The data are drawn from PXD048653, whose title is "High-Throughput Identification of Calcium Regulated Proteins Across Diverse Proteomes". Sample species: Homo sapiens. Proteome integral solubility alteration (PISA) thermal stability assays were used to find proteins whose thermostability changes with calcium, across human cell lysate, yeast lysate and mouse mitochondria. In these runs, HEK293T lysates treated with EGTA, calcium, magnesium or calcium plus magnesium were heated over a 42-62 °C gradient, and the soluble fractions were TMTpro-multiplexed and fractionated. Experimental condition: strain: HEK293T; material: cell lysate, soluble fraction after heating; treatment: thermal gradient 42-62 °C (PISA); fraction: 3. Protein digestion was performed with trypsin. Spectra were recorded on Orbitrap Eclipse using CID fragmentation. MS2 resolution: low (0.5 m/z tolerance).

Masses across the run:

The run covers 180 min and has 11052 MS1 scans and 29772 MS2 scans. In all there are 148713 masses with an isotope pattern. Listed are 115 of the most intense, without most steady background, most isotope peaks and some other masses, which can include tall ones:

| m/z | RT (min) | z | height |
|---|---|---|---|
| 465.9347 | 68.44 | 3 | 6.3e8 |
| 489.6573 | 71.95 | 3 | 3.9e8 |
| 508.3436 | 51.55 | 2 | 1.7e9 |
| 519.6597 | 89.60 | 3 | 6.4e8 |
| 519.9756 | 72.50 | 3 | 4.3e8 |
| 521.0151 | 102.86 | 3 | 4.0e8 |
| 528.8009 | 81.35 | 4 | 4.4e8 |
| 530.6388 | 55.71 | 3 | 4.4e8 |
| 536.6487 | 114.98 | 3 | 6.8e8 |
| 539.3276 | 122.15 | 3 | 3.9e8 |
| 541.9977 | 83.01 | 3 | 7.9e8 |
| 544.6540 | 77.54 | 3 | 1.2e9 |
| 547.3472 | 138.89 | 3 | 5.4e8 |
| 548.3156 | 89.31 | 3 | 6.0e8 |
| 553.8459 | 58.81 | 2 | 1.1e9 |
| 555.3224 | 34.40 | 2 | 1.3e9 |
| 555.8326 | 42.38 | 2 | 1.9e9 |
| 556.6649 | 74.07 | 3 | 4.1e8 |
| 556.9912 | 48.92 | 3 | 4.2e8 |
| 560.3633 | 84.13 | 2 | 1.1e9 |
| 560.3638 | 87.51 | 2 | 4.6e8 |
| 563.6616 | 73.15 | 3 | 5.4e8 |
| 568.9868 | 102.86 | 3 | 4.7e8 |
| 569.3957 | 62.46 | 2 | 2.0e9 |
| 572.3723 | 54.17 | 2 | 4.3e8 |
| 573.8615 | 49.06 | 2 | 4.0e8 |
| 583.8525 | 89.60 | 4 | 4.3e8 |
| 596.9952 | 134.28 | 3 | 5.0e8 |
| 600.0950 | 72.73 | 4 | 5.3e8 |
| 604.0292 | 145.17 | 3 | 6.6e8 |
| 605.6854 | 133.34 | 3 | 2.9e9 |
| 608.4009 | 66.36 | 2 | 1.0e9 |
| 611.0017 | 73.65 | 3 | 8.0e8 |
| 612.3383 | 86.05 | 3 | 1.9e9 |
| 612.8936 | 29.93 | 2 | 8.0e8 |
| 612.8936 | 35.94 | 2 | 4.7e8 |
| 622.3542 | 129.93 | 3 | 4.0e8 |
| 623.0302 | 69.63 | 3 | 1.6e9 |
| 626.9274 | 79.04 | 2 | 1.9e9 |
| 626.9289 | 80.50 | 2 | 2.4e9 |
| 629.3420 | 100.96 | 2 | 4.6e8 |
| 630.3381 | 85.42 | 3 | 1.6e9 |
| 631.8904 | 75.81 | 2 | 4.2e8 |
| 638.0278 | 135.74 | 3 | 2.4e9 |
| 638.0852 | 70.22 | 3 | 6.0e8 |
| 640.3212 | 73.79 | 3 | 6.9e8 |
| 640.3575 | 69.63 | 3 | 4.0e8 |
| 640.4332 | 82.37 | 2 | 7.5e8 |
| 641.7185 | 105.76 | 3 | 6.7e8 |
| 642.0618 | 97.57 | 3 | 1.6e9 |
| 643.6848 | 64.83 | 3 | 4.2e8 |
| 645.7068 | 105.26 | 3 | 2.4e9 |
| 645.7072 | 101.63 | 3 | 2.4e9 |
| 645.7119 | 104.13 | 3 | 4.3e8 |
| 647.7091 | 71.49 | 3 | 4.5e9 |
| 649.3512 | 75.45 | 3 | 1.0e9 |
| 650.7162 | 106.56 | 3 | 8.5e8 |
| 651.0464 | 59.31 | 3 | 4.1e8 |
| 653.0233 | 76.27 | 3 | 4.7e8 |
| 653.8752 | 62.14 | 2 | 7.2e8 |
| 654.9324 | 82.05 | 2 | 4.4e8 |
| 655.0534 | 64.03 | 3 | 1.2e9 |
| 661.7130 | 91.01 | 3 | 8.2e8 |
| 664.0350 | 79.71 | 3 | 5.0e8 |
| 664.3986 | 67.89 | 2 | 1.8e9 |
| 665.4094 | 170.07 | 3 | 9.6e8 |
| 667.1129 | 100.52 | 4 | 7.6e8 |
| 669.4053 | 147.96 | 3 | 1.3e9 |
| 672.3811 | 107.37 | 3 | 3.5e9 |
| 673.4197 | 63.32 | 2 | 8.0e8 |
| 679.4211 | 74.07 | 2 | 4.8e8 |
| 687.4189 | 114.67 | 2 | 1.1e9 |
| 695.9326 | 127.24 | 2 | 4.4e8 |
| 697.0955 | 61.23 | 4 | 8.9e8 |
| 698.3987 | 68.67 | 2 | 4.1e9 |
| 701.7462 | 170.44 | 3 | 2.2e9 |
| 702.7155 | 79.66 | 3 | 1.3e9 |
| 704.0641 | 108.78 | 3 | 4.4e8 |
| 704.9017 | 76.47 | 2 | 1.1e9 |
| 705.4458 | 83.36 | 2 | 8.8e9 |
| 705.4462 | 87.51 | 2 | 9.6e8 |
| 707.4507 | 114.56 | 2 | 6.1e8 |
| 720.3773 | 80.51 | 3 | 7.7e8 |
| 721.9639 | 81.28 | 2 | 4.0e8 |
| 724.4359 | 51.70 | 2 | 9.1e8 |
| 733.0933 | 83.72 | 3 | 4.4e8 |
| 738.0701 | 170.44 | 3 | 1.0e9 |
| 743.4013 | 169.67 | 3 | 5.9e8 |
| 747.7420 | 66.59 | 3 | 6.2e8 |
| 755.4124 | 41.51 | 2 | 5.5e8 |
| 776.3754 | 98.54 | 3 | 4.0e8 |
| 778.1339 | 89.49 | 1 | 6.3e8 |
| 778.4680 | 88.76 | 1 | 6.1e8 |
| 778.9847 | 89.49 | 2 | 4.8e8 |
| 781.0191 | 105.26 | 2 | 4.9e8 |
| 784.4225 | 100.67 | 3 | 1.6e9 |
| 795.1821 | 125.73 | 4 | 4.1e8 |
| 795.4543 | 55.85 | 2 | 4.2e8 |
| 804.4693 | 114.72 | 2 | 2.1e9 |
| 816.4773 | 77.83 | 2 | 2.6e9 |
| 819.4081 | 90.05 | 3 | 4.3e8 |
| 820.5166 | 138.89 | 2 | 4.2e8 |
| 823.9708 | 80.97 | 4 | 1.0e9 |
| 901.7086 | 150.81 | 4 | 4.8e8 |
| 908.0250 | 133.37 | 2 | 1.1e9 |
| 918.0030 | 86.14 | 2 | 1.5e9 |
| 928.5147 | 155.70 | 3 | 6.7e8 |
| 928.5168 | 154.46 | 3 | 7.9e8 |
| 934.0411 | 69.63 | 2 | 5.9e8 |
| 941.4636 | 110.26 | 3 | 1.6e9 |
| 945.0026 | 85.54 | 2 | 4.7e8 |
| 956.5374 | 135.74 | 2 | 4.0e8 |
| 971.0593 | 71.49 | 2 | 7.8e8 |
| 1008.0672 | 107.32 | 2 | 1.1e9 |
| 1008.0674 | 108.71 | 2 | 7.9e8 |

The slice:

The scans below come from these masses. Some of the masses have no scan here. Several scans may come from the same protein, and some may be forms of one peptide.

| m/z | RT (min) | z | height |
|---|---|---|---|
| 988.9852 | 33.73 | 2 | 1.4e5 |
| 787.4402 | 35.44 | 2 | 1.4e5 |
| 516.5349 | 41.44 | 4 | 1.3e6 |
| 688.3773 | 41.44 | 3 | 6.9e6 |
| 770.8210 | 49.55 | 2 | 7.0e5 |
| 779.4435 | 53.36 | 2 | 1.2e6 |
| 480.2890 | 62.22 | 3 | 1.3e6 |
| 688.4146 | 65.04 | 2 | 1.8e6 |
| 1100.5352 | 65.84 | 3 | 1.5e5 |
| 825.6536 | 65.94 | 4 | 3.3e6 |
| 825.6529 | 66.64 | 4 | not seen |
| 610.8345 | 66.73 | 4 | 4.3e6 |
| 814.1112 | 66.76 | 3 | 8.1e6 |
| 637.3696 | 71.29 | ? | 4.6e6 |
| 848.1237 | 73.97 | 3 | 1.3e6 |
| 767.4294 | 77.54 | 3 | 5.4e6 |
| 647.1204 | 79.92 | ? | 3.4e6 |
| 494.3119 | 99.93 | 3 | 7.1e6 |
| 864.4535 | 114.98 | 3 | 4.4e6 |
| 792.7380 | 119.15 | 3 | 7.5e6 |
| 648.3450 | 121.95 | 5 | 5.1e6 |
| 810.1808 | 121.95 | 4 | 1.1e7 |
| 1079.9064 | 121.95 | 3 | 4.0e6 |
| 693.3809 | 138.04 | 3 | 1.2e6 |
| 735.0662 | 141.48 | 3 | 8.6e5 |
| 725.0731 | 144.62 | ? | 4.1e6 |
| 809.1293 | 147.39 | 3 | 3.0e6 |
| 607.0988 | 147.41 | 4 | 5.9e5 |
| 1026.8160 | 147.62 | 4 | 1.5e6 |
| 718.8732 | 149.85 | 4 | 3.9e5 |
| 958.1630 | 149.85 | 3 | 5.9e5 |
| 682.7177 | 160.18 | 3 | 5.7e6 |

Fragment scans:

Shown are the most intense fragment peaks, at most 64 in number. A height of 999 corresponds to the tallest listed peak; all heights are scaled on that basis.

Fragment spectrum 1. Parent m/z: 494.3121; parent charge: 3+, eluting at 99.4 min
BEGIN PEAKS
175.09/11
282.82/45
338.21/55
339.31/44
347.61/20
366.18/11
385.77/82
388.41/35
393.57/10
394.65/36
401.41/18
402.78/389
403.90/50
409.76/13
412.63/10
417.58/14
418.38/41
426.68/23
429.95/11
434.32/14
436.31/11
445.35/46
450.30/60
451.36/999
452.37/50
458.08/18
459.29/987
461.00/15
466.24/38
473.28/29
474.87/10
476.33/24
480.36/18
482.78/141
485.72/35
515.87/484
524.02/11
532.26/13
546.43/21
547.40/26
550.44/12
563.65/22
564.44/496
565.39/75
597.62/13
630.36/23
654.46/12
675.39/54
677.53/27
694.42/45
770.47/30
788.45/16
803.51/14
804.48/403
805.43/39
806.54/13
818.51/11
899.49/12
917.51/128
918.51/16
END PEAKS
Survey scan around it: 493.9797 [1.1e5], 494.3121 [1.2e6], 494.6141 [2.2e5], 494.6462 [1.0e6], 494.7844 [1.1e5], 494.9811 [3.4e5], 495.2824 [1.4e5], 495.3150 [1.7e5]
Labelled peaks: {"451.36": "y1+", "459.29": "b5++", "564.44": "y2+", "515.87": "b6++", "804.48": "b4+", "402.78": "b4++", "917.51": "b5+", "565.39": "y2+ M+1", "450.30": "b5-H2O++", "675.39": "b3+", "452.37": "y1+ M+1", "282.82": "y2++", "418.38": "b1+", "805.43": "b4+ M+1", "677.53": "y3+", "547.40": "y2-NH3+", "918.51": "b5+ M+1"}
Candidate: (+304.21)-LQEEIIK(+304.21) 0.50 / (+304.21)-LEQELLK(+304.21) 0.30 / (+304.21)-ELQELLK(+304.21) 0.05

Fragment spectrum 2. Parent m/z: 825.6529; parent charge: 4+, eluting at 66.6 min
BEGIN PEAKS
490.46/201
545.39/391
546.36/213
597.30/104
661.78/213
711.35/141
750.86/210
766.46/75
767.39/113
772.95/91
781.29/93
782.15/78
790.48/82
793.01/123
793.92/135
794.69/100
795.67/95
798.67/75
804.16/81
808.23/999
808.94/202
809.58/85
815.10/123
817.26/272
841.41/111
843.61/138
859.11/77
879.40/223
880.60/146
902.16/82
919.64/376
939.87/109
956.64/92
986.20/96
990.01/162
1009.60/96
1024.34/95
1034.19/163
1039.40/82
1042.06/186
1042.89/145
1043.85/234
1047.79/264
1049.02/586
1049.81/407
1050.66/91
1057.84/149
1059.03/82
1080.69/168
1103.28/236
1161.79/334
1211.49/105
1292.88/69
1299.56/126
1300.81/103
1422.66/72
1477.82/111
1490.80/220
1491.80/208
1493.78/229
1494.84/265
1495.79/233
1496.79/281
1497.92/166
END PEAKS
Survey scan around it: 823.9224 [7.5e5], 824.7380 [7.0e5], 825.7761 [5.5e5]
Labelled peaks: {"545.39": "y5+", "879.40": "b5+", "490.46": "y8++", "843.61": "y16++", "793.01": "y15++", "1211.49": "y22++", "902.16": "b13++", "1039.40": "b16++", "1292.88": "y12-NH3+"}
Candidate: (+304.21)-ETQTDSISRYETSSTSAGDRYDSLLGR 0.90
Protein: Protein phosphatase 1 regulatory subunit 12A (PPP1R12A, O14974)

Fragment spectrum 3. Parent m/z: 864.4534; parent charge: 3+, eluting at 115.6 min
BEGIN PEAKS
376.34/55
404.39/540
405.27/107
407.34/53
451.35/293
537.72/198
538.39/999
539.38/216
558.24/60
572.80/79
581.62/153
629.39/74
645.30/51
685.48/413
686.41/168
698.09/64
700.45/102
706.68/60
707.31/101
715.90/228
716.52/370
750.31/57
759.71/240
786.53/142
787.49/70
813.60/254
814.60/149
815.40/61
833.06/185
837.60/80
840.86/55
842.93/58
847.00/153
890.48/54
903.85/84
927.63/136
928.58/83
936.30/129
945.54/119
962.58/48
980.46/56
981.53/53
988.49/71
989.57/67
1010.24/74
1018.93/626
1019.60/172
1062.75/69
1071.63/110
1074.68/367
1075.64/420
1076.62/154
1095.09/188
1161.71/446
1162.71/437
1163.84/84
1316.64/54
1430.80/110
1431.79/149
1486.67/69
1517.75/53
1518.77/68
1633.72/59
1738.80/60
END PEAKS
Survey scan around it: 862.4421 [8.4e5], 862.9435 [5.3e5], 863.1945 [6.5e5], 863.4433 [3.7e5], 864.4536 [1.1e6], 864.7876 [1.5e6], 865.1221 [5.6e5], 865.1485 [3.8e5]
Labelled peaks: {"538.39": "y2+", "1018.93": "b16-H2O++", "404.39": "b1+", "1161.71": "b8+", "1075.64": "y7+", "685.48": "y3+", "1074.68": "b7+", "451.35": "y1+", "813.60": "b5+", "759.71": "y11++", "715.90": "y10++", "539.38": "y2+ M+1", "833.06": "y12++", "686.41": "y3+ M+1", "1076.62": "y7+ M+1", "581.62": "b8++", "814.60": "b5+ M+1", "786.53": "y4+", "927.63": "b6+", "1430.80": "y10+", "405.27": "b1+ M+1", "700.45": "b4+", "903.85": "b14++", "928.58": "b6+ M+1", "629.39": "b3+", "988.49": "y6+", "787.49": "y4+ M+1", "376.34": "a1+", "1316.64": "y9-NH3+", "407.34": "b5++", "1517.75": "y11+"}
Candidate: (+304.21)-VPQALNFSPEESDSTFSK(+304.21) 0.99
Protein: G2 and S phase-expressed protein 1 (GTSE1, Q9NYZ3)

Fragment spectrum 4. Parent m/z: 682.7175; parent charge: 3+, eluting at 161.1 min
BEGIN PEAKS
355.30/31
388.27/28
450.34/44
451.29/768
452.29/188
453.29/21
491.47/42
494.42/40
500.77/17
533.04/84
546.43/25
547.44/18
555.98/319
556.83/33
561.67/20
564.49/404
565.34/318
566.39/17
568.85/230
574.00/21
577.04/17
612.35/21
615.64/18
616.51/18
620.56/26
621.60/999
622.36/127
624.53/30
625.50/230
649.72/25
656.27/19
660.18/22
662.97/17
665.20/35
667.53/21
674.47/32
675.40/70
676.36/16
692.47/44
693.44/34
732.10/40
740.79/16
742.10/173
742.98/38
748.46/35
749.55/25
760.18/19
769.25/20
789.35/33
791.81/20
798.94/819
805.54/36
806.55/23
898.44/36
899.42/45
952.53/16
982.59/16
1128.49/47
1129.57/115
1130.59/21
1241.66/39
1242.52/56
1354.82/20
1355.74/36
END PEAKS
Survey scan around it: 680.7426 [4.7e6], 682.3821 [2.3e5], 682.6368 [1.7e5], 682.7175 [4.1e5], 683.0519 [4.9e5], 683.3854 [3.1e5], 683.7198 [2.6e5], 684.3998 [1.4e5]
Labelled peaks: {"621.60": "b7++", "451.29": "y1+", "564.49": "y2+", "555.98": "b6-H2O++", "452.29": "y1+ M+1", "742.10": "b9++", "675.40": "y3-NH3+", "1128.49": "b6+", "692.47": "y3+", "1241.66": "b7+", "898.44": "b4+", "805.54": "y4+", "674.47": "y3-H2O+", "546.43": "y2-H2O+", "806.55": "y4+ M+1", "612.35": "b7-H2O++", "676.36": "y3-NH3+ M+1"}
Candidate: (+304.21)-DYWETELLQLK(+304.21) 0.99
Protein: Isoform 4 of Calcium-binding and coiled-coil domain-containing protein 2 (CALCOCO2, Q13137-4) (or a close relative)

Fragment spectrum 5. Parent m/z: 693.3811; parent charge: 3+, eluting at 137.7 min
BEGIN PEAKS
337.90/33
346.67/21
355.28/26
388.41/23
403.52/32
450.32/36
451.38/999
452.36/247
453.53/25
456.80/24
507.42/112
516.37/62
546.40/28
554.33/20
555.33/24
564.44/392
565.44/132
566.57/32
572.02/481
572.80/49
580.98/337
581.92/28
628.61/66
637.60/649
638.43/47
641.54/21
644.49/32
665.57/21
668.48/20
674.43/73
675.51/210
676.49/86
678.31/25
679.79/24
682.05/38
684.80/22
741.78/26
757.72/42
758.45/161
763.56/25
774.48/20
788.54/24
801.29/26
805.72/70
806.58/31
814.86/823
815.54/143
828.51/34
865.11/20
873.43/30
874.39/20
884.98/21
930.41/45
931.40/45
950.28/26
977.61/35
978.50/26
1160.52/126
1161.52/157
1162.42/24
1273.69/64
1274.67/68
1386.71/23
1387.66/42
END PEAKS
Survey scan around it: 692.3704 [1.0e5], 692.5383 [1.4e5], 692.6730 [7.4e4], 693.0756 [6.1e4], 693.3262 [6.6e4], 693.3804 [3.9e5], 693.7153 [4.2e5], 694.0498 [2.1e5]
Compared with scan 4, the neutral mass is about 31.99 Da heavier. Recurring here: that scan's y1+ and y2+. Shifted by that mass, divided by the ion's charge: scan 4's b4+ to 930.41, b6+ to 1160.52, b7+ to 1273.69, b7++ to 637.60.
Labelled peaks: {"451.38": "y1+", "814.86": "b10++", "637.60": "b7++", "572.02": "b6-H2O++", "564.44": "y2+", "580.98": "b6++", "452.36": "y1+ M+1", "675.51": "y3-NH3+", "565.44": "y2+ M+1", "1160.52": "b6+", "507.42": "b5-H2O++", "676.49": "y3-NH3+ M+1", "1273.69": "b7+", "930.41": "b4+", "546.40": "y2-H2O+", "555.33": "a2+", "788.54": "y4-NH3+", "1386.71": "b8+"}
Candidate: (+304.21)-DYW(+31.99)ETELLQLK(+304.21) 0.75
Protein: Isoform 4 of Calcium-binding and coiled-coil domain-containing protein 2 (CALCOCO2, Q13137-4) (or a close relative), if the peptide is right

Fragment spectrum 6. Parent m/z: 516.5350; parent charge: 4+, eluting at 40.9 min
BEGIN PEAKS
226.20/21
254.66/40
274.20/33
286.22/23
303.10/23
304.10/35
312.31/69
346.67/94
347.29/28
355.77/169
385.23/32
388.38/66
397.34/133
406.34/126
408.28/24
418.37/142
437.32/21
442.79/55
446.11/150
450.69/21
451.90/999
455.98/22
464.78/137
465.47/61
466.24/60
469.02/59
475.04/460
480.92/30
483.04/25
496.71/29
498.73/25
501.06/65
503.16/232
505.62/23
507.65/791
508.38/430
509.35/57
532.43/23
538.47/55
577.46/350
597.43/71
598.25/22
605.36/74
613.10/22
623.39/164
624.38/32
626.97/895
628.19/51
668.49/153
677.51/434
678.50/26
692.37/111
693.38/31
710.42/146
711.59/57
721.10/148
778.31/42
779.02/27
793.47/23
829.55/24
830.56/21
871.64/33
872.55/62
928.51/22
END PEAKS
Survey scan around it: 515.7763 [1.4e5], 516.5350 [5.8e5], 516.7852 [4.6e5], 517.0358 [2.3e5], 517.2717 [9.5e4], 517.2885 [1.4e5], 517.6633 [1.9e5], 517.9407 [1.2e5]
Labelled peaks: {"626.97": "b8++", "677.51": "b9++", "508.38": "y2+", "577.46": "b7++", "355.77": "y4++", "623.39": "y3+", "668.49": "b9-H2O++", "721.10": "b10++", "710.42": "y4+", "464.78": "b5++", "406.34": "y5++", "692.37": "y4-H2O+", "605.36": "y3-H2O+", "509.35": "y2+ M+1", "711.59": "y4+ M+1", "624.38": "y3+ M+1", "793.47": "y5-H2O+", "928.51": "b5+"}
Candidate: (+304.21)-MHNQIPQVTSDGK(+304.21) 0.99
Protein: ATP-dependent RNA helicase DDX1 (DDX1, Q92499)

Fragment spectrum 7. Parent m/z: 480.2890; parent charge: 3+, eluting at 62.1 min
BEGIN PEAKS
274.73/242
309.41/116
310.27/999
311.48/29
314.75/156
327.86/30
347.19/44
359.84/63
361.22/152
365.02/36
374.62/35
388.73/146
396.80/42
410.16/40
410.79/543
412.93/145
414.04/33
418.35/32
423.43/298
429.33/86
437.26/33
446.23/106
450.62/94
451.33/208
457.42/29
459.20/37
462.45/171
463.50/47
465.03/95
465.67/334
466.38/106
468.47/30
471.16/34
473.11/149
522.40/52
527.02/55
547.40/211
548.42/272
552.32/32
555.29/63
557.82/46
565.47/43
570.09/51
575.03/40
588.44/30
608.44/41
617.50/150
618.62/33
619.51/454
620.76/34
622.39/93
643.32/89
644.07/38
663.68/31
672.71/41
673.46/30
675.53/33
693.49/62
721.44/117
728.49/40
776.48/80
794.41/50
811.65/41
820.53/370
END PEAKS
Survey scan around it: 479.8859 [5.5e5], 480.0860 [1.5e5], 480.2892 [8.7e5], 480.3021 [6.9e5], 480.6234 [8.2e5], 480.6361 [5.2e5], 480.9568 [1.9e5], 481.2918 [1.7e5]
Labelled peaks: {"310.27": "y3++", "410.79": "b5++", "619.51": "y3+", "820.53": "b5+", "548.42": "y2+", "274.73": "y2++", "451.33": "y1+", "361.22": "b4++", "721.44": "b4+", "446.23": "b6++ or y6++", "359.84": "y4++", "588.44": "b3-H2O+"}
Candidate: (+304.21)-FPGDVAPK(+304.21) 0.95
Protein: 72 kDa type IV collagenase (MMP2, P08253)

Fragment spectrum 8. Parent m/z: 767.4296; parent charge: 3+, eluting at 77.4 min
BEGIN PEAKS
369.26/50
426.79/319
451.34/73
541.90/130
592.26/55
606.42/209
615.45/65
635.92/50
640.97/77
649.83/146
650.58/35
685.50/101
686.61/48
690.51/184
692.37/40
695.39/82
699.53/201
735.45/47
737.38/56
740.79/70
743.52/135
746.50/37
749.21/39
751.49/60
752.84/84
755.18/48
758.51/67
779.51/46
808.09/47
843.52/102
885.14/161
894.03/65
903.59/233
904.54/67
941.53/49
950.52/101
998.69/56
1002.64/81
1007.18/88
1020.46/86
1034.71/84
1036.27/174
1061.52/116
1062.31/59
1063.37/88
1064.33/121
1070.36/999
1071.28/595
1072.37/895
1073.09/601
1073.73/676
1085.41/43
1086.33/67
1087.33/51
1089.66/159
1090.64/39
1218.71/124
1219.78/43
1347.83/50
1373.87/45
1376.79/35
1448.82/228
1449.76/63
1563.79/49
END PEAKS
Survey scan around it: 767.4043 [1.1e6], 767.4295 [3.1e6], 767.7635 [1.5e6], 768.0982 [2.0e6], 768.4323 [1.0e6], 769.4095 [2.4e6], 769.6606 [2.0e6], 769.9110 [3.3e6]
Labelled peaks: {"426.79": "b2++", "903.59": "y8+", "1448.82": "y13+", "606.42": "b5++", "699.53": "b7++", "690.51": "b7-H2O++", "885.14": "b11-H2O++", "1089.66": "y10+", "649.83": "b6++", "743.52": "y7+", "541.90": "b4++", "1218.71": "y11+", "843.52": "b10++", "950.52": "b12++", "1007.18": "b13++", "1002.64": "y9+", "904.54": "y8+ M+1", "615.45": "y5+", "894.03": "b11++", "1449.76": "y13+ M+1", "1347.83": "y12+", "369.26": "b1++", "941.53": "b12-H2O++", "1563.79": "y14+", "808.09": "b9++", "779.51": "b8++", "1219.78": "y11+ M+1", "1090.64": "y10+ M+1"}
Candidate: (+304.21)-K(+304.21)DTEESVC(+57.02)GATLLLR 0.99
Protein: Zinc finger ZZ-type and EF-hand domain-containing protein 1 (ZZEF1, O43149)

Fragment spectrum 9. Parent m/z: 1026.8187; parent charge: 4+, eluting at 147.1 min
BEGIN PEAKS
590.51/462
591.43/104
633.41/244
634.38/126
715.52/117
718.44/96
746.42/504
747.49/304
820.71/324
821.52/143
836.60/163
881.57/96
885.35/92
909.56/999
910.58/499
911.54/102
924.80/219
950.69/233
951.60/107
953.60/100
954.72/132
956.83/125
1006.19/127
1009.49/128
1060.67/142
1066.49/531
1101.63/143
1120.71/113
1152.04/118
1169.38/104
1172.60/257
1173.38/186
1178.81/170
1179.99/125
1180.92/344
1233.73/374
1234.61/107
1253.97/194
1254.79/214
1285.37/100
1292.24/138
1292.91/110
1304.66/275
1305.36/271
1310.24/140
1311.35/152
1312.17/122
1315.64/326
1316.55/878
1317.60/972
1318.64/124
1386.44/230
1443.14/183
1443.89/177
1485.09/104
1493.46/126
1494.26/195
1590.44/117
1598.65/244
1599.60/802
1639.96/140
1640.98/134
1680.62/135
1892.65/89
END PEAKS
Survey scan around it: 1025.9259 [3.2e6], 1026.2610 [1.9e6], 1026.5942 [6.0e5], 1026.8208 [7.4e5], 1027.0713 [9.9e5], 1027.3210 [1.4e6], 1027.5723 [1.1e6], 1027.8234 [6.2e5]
Labelled peaks: {"909.56": "b5+", "746.42": "b4+", "910.58": "b5+ M+1", "590.51": "y6+", "820.71": "y12++", "747.49": "b4+ M+1", "1304.66": "y18++", "1172.60": "b22+++", "633.41": "b3+", "1598.65": "y23++ or b11+", "1253.97": "y17++", "1443.14": "y20++", "1639.96": "y12+", "1640.98": "y12+ M+1", "1493.46": "y21++", "634.38": "b3+ M+1", "1152.04": "y15++ or y25-H2O+++", "715.52": "y10++", "1120.71": "y8-NH3+ or y24+++", "591.43": "y6+ M+1", "881.57": "a5+"}
Candidate: (+304.21)-TINLYPLTNYTFGTK(+304.21)EPLYEK(+304.21)DSSVAAR 0.99
Protein: Cleavage and polyadenylation specificity factor subunit 5 (NUDT21, O43809)

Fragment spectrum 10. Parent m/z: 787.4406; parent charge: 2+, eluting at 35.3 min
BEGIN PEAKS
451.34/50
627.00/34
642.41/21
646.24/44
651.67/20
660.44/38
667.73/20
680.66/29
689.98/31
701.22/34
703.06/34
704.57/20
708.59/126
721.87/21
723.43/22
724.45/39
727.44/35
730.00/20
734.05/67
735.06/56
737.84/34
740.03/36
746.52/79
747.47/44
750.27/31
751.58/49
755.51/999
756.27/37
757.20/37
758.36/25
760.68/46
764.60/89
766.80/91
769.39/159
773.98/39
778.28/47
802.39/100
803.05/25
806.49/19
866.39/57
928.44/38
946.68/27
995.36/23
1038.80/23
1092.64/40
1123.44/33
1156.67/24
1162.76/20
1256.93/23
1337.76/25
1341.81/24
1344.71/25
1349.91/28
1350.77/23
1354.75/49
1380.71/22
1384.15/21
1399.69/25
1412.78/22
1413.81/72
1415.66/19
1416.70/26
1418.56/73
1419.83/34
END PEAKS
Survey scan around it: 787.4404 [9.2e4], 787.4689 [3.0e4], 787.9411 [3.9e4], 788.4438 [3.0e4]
Labelled peaks: {"708.59": "y3+", "866.39": "b5+", "451.34": "y1+", "751.58": "b4+", "1156.67": "y7+", "806.49": "y4-NH3+"}
Candidate: (+304.21)-IM(+15.99)SVDEQK(+304.21) 0.90
Protein: Paraneoplastic antigen Ma2 (PNMA2, Q9UL42)

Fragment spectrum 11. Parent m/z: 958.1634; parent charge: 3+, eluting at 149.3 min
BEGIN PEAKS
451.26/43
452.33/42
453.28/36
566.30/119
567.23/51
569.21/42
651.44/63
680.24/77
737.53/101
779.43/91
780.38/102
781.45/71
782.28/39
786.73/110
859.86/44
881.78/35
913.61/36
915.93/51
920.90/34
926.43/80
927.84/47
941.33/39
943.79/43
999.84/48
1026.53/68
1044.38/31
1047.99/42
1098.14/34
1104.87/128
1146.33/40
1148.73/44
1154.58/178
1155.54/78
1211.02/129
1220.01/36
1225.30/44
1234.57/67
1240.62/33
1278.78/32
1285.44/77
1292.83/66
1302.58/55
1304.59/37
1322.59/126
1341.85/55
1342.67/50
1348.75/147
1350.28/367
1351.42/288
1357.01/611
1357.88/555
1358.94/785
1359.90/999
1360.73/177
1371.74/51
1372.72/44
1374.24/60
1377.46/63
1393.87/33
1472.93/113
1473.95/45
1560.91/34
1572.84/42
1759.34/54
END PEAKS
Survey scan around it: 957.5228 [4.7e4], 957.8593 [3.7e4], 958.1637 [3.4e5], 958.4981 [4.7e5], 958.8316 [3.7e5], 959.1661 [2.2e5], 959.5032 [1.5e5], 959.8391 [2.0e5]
Labelled peaks: {"1358.94": "y8+", "1154.58": "b7+", "1211.02": "b15++", "1104.87": "b13++", "566.30": "y4+ or b2+", "1472.93": "y9+", "786.73": "y10++", "779.43": "y6+", "926.43": "y7+", "1155.54": "b7+ M+1", "781.45": "b4+", "1026.53": "b6+", "1473.95": "y9+ M+1", "782.28": "b4+ M+1"}
Candidate: (+304.21)-TC(+57.02)NTMNQFVNK(+304.21)FNVLYDR 0.99
Protein: COP9 signalosome complex subunit 6 (COPS6, Q7L5N1)

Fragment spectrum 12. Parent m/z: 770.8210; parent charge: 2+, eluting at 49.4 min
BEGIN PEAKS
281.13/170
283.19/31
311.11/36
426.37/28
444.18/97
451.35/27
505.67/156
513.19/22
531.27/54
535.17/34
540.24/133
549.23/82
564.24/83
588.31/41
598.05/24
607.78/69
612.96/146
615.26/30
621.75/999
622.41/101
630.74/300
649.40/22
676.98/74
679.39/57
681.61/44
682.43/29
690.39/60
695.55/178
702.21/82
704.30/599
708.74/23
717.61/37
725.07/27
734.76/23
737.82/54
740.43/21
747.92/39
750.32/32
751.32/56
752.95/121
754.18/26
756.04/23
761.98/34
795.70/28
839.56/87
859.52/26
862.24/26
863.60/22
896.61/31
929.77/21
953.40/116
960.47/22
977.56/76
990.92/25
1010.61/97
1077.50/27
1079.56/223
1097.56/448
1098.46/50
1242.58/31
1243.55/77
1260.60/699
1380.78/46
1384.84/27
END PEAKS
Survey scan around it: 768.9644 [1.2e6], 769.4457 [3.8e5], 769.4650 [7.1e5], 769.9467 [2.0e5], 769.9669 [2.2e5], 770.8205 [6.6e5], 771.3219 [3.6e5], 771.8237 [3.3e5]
Labelled peaks: {"1260.60": "b8+", "1097.56": "b7+", "1079.56": "b7-H2O+", "281.13": "y2+", "953.40": "b5+", "1010.61": "b6+", "444.18": "y3+", "839.56": "b4+", "564.24": "b2+", "702.21": "y6+", "1243.55": "b8-NH3+", "977.56": "y8+", "679.39": "b3+", "531.27": "y4+", "1098.46": "b7+ M+1", "588.31": "y5+", "761.98": "precursor-H2O++", "1242.58": "b8-H2O+", "862.24": "y7+", "513.19": "y4-H2O+", "960.47": "y8-NH3+"}
Candidate: (+304.21)-C(+57.02)VDC(+57.02)NGSYFD 0.99
Protein: Histone-lysine N-methyltransferase SETMAR (SETMAR, Q53H47)

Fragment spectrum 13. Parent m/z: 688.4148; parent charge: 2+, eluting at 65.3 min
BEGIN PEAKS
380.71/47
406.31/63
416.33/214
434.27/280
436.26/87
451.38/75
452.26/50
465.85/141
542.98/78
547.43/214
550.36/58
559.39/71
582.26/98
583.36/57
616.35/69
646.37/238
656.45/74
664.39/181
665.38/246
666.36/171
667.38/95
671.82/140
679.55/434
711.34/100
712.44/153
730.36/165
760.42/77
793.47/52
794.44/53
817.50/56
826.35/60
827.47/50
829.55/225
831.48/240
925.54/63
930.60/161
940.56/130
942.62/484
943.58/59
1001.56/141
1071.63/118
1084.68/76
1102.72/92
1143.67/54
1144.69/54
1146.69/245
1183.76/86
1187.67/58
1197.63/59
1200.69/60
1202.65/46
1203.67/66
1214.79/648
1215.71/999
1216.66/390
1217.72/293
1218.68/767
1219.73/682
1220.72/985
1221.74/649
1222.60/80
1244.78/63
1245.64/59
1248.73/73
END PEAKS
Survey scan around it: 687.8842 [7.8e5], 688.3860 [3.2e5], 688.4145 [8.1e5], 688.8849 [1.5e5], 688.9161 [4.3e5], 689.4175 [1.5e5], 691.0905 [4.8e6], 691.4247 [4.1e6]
Labelled peaks: {"942.62": "y9+", "679.55": "precursor-H2O++", "434.27": "b1+", "831.48": "b5+", "646.37": "b3+", "829.55": "y8+", "547.43": "b2+", "730.36": "y7+", "930.60": "b6+", "712.44": "y7-H2O+", "1001.56": "b7+", "1102.72": "b8+", "1183.76": "b9-H2O+", "760.42": "b4+", "1084.68": "b8-H2O+", "616.35": "y6+", "925.54": "y9-NH3+", "406.31": "a1+", "943.58": "y9+ M+1"}
Candidate: (+304.21)-ELVNAVATVR 0.99
Protein: Ankyrin repeat domain-containing protein SOWAHC (SOWAHC, Q53LP3)

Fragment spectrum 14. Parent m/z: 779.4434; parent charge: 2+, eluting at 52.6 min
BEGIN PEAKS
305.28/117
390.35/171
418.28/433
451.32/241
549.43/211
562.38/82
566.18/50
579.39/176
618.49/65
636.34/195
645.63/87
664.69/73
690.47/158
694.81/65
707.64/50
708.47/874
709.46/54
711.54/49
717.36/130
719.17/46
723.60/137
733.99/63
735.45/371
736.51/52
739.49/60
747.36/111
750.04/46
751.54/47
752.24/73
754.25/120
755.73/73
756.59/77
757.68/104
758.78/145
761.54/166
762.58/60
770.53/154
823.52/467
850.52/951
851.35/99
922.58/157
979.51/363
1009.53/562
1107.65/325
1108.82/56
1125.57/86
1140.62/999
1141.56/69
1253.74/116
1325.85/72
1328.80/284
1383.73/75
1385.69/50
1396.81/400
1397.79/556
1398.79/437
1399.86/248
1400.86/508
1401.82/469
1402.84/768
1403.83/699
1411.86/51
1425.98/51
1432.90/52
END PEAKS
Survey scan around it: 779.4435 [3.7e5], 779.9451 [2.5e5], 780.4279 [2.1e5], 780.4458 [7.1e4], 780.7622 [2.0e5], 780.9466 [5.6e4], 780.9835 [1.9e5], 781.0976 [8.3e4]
Compared with scan 10, the neutral mass is about 15.99 Da lighter. The peaks in common include that scan's y1+ and y3+. Shifted by that mass: scan 10's b4+ to 735.45, b5+ to 850.52, y7+ to 1140.62.
Labelled peaks: {"1140.62": "y7+", "850.52": "b5+", "708.47": "y3+", "1009.53": "y6+", "823.52": "y4+", "418.28": "b1+", "735.45": "b4+", "979.51": "b6+", "1107.65": "b7+", "451.32": "y1+", "549.43": "b2+", "636.34": "b3+", "579.39": "y2+", "390.35": "a1+", "690.47": "y3-H2O+", "922.58": "y5+", "770.53": "precursor-H2O++", "717.36": "b4-H2O+", "851.35": "b5+ M+1", "562.38": "y2-NH3+", "1141.56": "y7+ M+1", "618.49": "b3-H2O+", "1108.82": "b7+ M+1", "709.46": "y3+ M+1", "736.51": "b4+ M+1"}
Candidate: (+304.21)-IMSVDEQK(+304.21) 0.99
Protein: Paraneoplastic antigen Ma2 (PNMA2, Q9UL42)

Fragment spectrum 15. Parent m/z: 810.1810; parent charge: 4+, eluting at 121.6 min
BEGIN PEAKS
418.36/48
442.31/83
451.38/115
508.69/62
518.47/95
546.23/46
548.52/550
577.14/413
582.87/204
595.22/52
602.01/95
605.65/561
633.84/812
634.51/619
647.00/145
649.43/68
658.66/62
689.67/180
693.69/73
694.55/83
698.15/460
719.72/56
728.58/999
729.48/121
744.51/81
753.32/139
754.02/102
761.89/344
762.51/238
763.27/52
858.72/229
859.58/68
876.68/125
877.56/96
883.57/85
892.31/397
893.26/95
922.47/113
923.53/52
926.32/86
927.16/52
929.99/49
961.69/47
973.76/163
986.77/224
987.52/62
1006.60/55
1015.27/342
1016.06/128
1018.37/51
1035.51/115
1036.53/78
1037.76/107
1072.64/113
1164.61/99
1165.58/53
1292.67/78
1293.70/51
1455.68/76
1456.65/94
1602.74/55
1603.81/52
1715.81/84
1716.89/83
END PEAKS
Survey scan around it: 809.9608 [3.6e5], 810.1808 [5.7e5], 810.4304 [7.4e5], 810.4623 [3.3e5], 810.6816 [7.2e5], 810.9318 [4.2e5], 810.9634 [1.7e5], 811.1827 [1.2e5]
Labelled peaks: {"728.58": "b9++", "633.84": "y7++", "605.65": "y6++", "548.52": "y4++", "698.15": "y8++", "577.14": "y5++", "892.31": "y11++", "761.89": "y9++", "1015.27": "b14++", "858.72": "b11++", "986.77": "b13++", "582.87": "b7++", "973.76": "y12++", "647.00": "b8++", "451.38": "y1+", "1035.51": "b6+", "922.47": "b5+ or b12++", "1037.76": "y13++", "1164.61": "b7+", "518.47": "b6++", "883.57": "y2+", "1715.81": "b11+", "442.31": "y2++", "1716.89": "b11+ M+1", "1292.67": "b8+", "1036.53": "b6+ M+1", "1455.68": "b9+", "649.43": "y12+++", "1602.74": "b10+", "1165.58": "b7+ M+1", "595.22": "y11+++", "1603.81": "b10+ M+1", "1293.70": "b8+ M+1", "418.36": "b1+", "546.23": "y10+++"}
Candidate: (+304.21)-IDC(+57.02)DNLEQYFIQQGGGPDK(+304.21)K(+304.21) 0.99
Protein: ATP-dependent RNA helicase DDX1 (DDX1, Q92499)

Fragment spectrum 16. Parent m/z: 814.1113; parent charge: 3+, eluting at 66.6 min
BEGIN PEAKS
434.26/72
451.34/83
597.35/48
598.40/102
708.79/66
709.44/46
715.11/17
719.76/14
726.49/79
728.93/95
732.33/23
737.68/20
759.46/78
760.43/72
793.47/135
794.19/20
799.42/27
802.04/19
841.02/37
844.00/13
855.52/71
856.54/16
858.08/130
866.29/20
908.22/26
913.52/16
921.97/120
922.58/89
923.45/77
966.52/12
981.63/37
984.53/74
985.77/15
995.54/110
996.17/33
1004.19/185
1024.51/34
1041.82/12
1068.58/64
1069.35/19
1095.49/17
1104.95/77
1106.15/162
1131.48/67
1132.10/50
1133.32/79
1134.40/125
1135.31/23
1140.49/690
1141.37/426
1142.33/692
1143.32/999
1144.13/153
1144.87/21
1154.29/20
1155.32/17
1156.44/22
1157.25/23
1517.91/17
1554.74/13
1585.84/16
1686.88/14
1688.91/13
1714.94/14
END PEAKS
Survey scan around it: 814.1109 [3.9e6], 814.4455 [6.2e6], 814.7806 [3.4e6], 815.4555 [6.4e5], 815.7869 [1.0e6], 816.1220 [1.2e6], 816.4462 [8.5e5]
Labelled peaks: {"1004.19": "y10++", "793.47": "b7++", "858.08": "b8++", "921.97": "b9++", "598.40": "y2+", "728.93": "b6++", "451.34": "y1+", "726.49": "y3+", "759.46": "y7++", "984.53": "y5+", "760.43": "b3+", "855.52": "y4+", "708.79": "y6++", "597.35": "b2+", "841.02": "y8++", "1024.51": "b5+", "732.33": "a3+", "1517.91": "y7+", "856.54": "y4+ M+1", "1585.84": "b7+", "1714.94": "b8+"}
Candidate: (+304.21)-EYYYTK(+304.21)EEQFK(+304.21) 0.99
Protein: COP9 signalosome complex subunit 6 (COPS6, Q7L5N1)

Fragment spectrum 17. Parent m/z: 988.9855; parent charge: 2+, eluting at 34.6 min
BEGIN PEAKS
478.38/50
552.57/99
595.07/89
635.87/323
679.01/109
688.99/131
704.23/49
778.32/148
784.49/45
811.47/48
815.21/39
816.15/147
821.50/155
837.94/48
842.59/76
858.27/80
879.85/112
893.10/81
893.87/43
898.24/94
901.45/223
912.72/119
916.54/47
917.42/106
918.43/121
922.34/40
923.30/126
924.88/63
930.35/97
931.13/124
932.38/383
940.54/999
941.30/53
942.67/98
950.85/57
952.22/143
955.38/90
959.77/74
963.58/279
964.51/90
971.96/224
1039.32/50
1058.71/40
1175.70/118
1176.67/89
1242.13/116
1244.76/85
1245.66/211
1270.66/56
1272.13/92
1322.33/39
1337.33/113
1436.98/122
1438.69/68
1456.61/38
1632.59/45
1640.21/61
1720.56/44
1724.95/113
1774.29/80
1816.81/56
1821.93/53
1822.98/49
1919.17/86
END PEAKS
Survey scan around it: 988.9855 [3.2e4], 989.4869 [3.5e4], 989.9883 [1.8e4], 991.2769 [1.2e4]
Labelled peaks: no ion series assigned
Candidate: no peptide assigned

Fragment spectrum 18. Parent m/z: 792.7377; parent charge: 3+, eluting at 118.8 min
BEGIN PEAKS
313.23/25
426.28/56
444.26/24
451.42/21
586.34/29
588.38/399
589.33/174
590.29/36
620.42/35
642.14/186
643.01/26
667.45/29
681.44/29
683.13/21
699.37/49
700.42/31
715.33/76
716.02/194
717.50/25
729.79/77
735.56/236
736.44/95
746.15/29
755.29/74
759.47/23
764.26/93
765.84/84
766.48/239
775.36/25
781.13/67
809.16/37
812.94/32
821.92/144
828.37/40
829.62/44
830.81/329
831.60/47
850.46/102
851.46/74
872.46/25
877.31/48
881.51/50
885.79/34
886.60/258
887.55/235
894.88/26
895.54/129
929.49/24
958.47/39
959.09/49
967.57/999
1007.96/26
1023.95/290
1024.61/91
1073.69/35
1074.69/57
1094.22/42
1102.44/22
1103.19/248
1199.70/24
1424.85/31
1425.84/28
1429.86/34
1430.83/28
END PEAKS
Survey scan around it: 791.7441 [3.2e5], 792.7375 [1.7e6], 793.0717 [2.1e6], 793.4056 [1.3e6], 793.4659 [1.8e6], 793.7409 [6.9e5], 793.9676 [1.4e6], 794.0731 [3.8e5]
Labelled peaks: {"588.38": "y5+", "830.81": "y11++", "1023.95": "y14++", "735.56": "y6+", "642.14": "y8++", "589.33": "y5+ M+1", "850.46": "y7+", "736.44": "y6+ M+1", "764.26": "b11++", "765.84": "y10++", "699.37": "b7-H2O+", "828.37": "b8-H2O+", "1429.86": "y9+", "586.34": "b6-H2O+", "1430.83": "y9+ M+1", "313.23": "b4-H2O+", "444.26": "b5+", "929.49": "b9-H2O+"}
Candidate: TAGTIC(+57.02)LETFK(+304.21)DFPQMGR 0.99
Protein: Eukaryotic peptide chain release factor GTP-binding subunit ERF3B (GSPT2, Q8IYD1) (or a close relative)

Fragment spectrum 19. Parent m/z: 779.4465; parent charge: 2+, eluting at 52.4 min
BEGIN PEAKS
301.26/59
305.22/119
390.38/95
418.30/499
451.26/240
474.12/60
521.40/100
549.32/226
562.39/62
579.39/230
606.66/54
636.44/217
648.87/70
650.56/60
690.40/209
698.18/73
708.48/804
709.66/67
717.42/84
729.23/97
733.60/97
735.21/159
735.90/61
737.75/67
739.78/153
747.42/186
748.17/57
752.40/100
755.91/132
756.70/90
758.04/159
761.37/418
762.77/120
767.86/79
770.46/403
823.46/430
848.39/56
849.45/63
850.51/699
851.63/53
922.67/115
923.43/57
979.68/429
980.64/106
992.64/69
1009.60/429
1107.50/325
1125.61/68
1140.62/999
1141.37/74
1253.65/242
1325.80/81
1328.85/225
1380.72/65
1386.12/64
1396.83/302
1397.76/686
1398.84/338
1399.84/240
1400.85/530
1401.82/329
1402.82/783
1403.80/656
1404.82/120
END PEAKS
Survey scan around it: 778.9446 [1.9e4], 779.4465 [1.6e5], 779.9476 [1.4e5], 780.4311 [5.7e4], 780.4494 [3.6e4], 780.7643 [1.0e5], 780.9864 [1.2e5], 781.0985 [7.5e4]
The same precursor as scan 14 and at about the same time. Shared peaks include scan 14's b7+, y1+, y2+, y3+, y4+, y5+, y6+ and y7+.
Labelled peaks: {"1140.62": "y7+", "708.48": "y3+", "850.51": "b5+", "418.30": "b1+", "823.46": "y4+", "1009.60": "y6+", "979.68": "b6+", "770.46": "precursor-H2O++", "1107.50": "b7+", "451.26": "y1+", "579.39": "y2+", "549.32": "b2+", "636.44": "b3+", "690.40": "y3-H2O+", "922.67": "y5+", "980.64": "b6+ M+1", "521.40": "a2+", "390.38": "a1+", "717.42": "b4-H2O+", "992.64": "y6-NH3+", "709.66": "y3+ M+1", "562.39": "y2-NH3+", "851.63": "b5+ M+1"}
Candidate: (+304.21)-IMSVDEQK(+304.21) 0.99
Protein: Paraneoplastic antigen Ma2 (PNMA2, Q9UL42)

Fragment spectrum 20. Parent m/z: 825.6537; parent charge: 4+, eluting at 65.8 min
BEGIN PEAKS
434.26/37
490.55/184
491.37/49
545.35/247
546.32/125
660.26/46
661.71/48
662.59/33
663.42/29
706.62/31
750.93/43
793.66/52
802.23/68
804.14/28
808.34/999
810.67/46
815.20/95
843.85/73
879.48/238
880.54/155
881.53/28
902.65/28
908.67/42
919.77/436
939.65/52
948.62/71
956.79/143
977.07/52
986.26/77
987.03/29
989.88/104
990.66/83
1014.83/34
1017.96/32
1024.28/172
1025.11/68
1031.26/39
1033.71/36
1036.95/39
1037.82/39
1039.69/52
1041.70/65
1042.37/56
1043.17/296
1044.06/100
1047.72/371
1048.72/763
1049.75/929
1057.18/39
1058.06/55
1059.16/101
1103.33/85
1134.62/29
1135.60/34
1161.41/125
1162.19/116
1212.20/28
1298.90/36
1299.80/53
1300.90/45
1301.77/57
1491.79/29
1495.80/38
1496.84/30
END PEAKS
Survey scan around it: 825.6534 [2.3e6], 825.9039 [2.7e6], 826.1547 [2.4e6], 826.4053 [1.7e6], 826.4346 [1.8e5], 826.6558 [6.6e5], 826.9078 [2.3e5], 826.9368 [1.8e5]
Same precursor as scan 2. The peaks in common include scan 2's b5+, b16++, y5+ and y8++.
Labelled peaks: {"545.35": "y5+", "879.48": "b5+", "490.55": "y8++", "880.54": "b5+ M+1", "1161.41": "b19++", "989.88": "y18++", "1103.33": "b18++", "1039.69": "b16++", "434.26": "b1+", "1134.62": "y10-NH3+"}
Candidate: (+304.21)-ETQTDSISRYETSSTSAGDRYDSLLGR 0.90
Protein: Protein phosphatase 1 regulatory subunit 12A (PPP1R12A, O14974)

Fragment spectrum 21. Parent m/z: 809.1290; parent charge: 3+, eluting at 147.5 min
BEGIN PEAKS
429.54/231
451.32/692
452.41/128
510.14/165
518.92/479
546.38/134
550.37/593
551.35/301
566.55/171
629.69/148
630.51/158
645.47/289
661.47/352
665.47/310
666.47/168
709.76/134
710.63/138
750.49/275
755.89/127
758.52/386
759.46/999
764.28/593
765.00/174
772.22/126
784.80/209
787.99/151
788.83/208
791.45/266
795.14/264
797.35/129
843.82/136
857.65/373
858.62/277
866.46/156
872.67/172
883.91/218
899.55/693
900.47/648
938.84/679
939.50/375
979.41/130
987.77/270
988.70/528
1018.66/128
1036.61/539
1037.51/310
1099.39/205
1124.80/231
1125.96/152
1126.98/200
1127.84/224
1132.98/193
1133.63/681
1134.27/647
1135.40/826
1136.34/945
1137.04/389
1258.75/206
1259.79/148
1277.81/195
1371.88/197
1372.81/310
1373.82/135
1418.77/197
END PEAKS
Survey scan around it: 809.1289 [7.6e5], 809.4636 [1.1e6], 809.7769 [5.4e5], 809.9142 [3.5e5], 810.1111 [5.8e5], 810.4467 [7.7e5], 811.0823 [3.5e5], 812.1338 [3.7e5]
Labelled peaks: {"899.55": "y5+", "451.32": "y1+", "938.84": "b14++", "550.37": "y2+", "764.28": "b11++", "1036.61": "y6+", "518.92": "y6++", "758.52": "b4+", "857.65": "b5+", "661.47": "y9++", "665.47": "y3+", "1037.51": "y6+ M+1", "645.47": "b3+", "784.80": "y11++", "1258.75": "b9-H2O+", "666.47": "y3+ M+1", "1259.79": "b9-H2O+ M+1", "546.38": "b2+", "1018.66": "y6-H2O+", "452.41": "y1+ M+1"}
Candidate: (+304.21)-LQVIVC(+57.02)SATLHSFDVK(+304.21) 0.99
Protein: ATP-dependent RNA helicase DDX1 (DDX1, Q92499)

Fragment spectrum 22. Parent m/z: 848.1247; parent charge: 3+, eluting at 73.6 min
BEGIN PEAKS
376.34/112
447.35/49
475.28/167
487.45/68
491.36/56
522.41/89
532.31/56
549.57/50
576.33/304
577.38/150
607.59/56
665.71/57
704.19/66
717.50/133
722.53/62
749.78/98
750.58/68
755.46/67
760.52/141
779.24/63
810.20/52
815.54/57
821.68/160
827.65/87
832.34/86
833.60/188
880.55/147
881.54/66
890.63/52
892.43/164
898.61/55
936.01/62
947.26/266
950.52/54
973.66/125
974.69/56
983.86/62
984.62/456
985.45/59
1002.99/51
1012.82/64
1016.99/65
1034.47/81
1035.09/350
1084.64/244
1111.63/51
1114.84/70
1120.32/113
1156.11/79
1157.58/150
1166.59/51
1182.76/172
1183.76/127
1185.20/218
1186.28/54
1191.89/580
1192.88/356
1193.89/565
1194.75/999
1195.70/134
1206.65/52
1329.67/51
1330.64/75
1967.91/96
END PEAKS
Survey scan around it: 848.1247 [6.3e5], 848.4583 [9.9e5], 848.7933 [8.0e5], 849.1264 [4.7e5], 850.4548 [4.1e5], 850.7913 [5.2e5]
Labelled peaks: {"576.33": "b3+", "1182.76": "y7+", "475.28": "b2+", "892.43": "y12++", "577.38": "b3+ M+1", "760.52": "b5+", "717.50": "y3-H2O+", "1183.76": "y7+ M+1", "376.34": "b1+", "1034.47": "y15++", "1114.84": "b8+", "779.24": "y10++", "665.71": "y8++", "1111.63": "y6+", "1329.67": "y8+", "447.35": "a2+"}
Candidate: (+304.21)-AVTPSPEQVFAEC(+57.02)SQK(+304.21)R 0.99
Protein: Zinc finger ZZ-type and EF-hand domain-containing protein 1 (ZZEF1, O43149)

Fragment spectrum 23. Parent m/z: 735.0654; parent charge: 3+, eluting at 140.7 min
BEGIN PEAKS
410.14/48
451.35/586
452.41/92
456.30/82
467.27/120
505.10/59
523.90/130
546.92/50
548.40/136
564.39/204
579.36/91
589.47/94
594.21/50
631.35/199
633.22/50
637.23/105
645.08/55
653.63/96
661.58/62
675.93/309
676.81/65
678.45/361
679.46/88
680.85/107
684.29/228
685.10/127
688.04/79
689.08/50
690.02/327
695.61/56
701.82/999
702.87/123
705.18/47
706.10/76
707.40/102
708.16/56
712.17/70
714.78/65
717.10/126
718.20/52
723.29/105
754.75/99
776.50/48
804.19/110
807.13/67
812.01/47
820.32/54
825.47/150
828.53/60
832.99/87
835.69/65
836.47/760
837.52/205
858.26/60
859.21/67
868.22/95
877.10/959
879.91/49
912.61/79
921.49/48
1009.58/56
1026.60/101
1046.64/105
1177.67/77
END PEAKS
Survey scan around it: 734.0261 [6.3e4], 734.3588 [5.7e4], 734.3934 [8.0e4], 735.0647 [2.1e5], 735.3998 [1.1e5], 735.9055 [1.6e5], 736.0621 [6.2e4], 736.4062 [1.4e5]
Labelled peaks: {"877.10": "b14++", "836.47": "b6+", "451.35": "y1+", "678.45": "y3+", "690.02": "b11++", "684.29": "y9++", "837.52": "b6+ M+1", "564.39": "y2+", "825.47": "y4+", "523.90": "b8++", "467.27": "b7++", "680.85": "b11-H2O++", "723.29": "b5+", "1046.64": "b8+", "1026.60": "y6+", "589.47": "b9++", "452.41": "y1+ M+1", "579.36": "y7++", "679.46": "y3+ M+1", "1177.67": "b9+", "1009.58": "y6-NH3+", "921.49": "y14++"}
Candidate: (+304.21)-GGSC(+57.02)GLPLMNSFNLK(+304.21) 0.99
Protein: GATOR2 complex protein WDR24 (WDR24, Q96S15)

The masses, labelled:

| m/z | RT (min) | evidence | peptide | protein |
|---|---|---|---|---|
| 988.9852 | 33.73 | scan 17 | unknown | - |
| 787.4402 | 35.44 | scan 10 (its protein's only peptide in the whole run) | (+304.21)-IM(+15.99)SVDEQK(+304.21) | PNMA2 (rests on one peptide) |
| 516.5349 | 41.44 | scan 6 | (+304.21)-MHNQIPQVTSDGK(+304.21) | DDX1 |
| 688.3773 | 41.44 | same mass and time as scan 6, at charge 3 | (+304.21)-MHNQIPQVTSDGK(+304.21) | DDX1 |
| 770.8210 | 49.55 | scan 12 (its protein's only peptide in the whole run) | (+304.21)-C(+57.02)VDC(+57.02)NGSYFD | SETMAR (rests on one peptide) |
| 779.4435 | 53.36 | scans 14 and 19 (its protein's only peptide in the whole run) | (+304.21)-IMSVDEQK(+304.21) | PNMA2 (rests on one peptide) |
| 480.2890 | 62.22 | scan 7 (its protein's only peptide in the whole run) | (+304.21)-FPGDVAPK(+304.21) | MMP2 (rests on one peptide) |
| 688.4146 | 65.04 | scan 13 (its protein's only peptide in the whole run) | (+304.21)-ELVNAVATVR | SOWAHC (rests on one peptide) |
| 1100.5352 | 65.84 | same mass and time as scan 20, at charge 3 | (+304.21)-ETQTDSISRYETSSTSAGDRYDSLLGR | PPP1R12A |
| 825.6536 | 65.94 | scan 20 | (+304.21)-ETQTDSISRYETSSTSAGDRYDSLLGR | PPP1R12A |
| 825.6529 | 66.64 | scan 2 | (+304.21)-ETQTDSISRYETSSTSAGDRYDSLLGR | PPP1R12A |
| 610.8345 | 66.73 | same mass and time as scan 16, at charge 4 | (+304.21)-EYYYTK(+304.21)EEQFK(+304.21) | COPS6 |
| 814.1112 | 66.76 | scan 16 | (+304.21)-EYYYTK(+304.21)EEQFK(+304.21) | COPS6 |
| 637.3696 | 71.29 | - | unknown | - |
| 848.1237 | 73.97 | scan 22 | (+304.21)-AVTPSPEQVFAEC(+57.02)SQK(+304.21)R | ZZEF1 |
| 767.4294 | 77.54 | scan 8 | (+304.21)-K(+304.21)DTEESVC(+57.02)GATLLLR | ZZEF1 |
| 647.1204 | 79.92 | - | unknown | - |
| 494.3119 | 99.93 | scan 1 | (+304.21)-LQEEIIK(+304.21) (only a guess) | - |
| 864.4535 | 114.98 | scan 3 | (+304.21)-VPQALNFSPEESDSTFSK(+304.21) | GTSE1 |
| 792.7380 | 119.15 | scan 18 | TAGTIC(+57.02)LETFK(+304.21)DFPQMGR | GSPT2 (or a close relative) |
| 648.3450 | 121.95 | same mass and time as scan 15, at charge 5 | (+304.21)-IDC(+57.02)DNLEQYFIQQGGGPDK(+304.21)K(+304.21) | DDX1 |
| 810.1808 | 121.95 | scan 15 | (+304.21)-IDC(+57.02)DNLEQYFIQQGGGPDK(+304.21)K(+304.21) | DDX1 |
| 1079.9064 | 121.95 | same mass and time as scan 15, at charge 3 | (+304.21)-IDC(+57.02)DNLEQYFIQQGGGPDK(+304.21)K(+304.21) | DDX1 |
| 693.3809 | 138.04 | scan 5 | (+304.21)-DYW(+31.99)ETELLQLK(+304.21) (uncertain) | CALCOCO2 (or a close relative), if the peptide is right |
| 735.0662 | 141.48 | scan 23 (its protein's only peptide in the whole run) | (+304.21)-GGSC(+57.02)GLPLMNSFNLK(+304.21) | WDR24 (rests on one peptide) |
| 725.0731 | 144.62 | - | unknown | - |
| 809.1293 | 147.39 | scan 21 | (+304.21)-LQVIVC(+57.02)SATLHSFDVK(+304.21) | DDX1 |
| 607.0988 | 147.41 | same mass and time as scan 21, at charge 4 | (+304.21)-LQVIVC(+57.02)SATLHSFDVK(+304.21) | DDX1 |
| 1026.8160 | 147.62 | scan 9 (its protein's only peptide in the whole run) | (+304.21)-TINLYPLTNYTFGTK(+304.21)EPLYEK(+304.21)DSSVAAR | NUDT21 (rests on one peptide) |
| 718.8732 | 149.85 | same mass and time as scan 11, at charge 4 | (+304.21)-TC(+57.02)NTMNQFVNK(+304.21)FNVLYDR | COPS6 |
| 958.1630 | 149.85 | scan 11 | (+304.21)-TC(+57.02)NTMNQFVNK(+304.21)FNVLYDR | COPS6 |
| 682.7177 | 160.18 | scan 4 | (+304.21)-DYWETELLQLK(+304.21) | CALCOCO2 (or a close relative) |

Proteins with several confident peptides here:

- Scans 6, 15 and 21: 3 peptides of ATP-dependent RNA helicase DDX1 (DDX1, Q92499). These scans cover residues 387-399, 401-416 and 517-536 of its 740 residues.
- Scans 8 and 22: 2 peptides of Zinc finger ZZ-type and EF-hand domain-containing protein 1 (ZZEF1, O43149). These scans cover residues 721-735 and 2072-2088 of its 2961 residues.
- Scans 11 and 16: 2 peptides of COP9 signalosome complex subunit 6 (COPS6, Q7L5N1). These scans cover residues 103-113 and 298-315 of its 327 residues.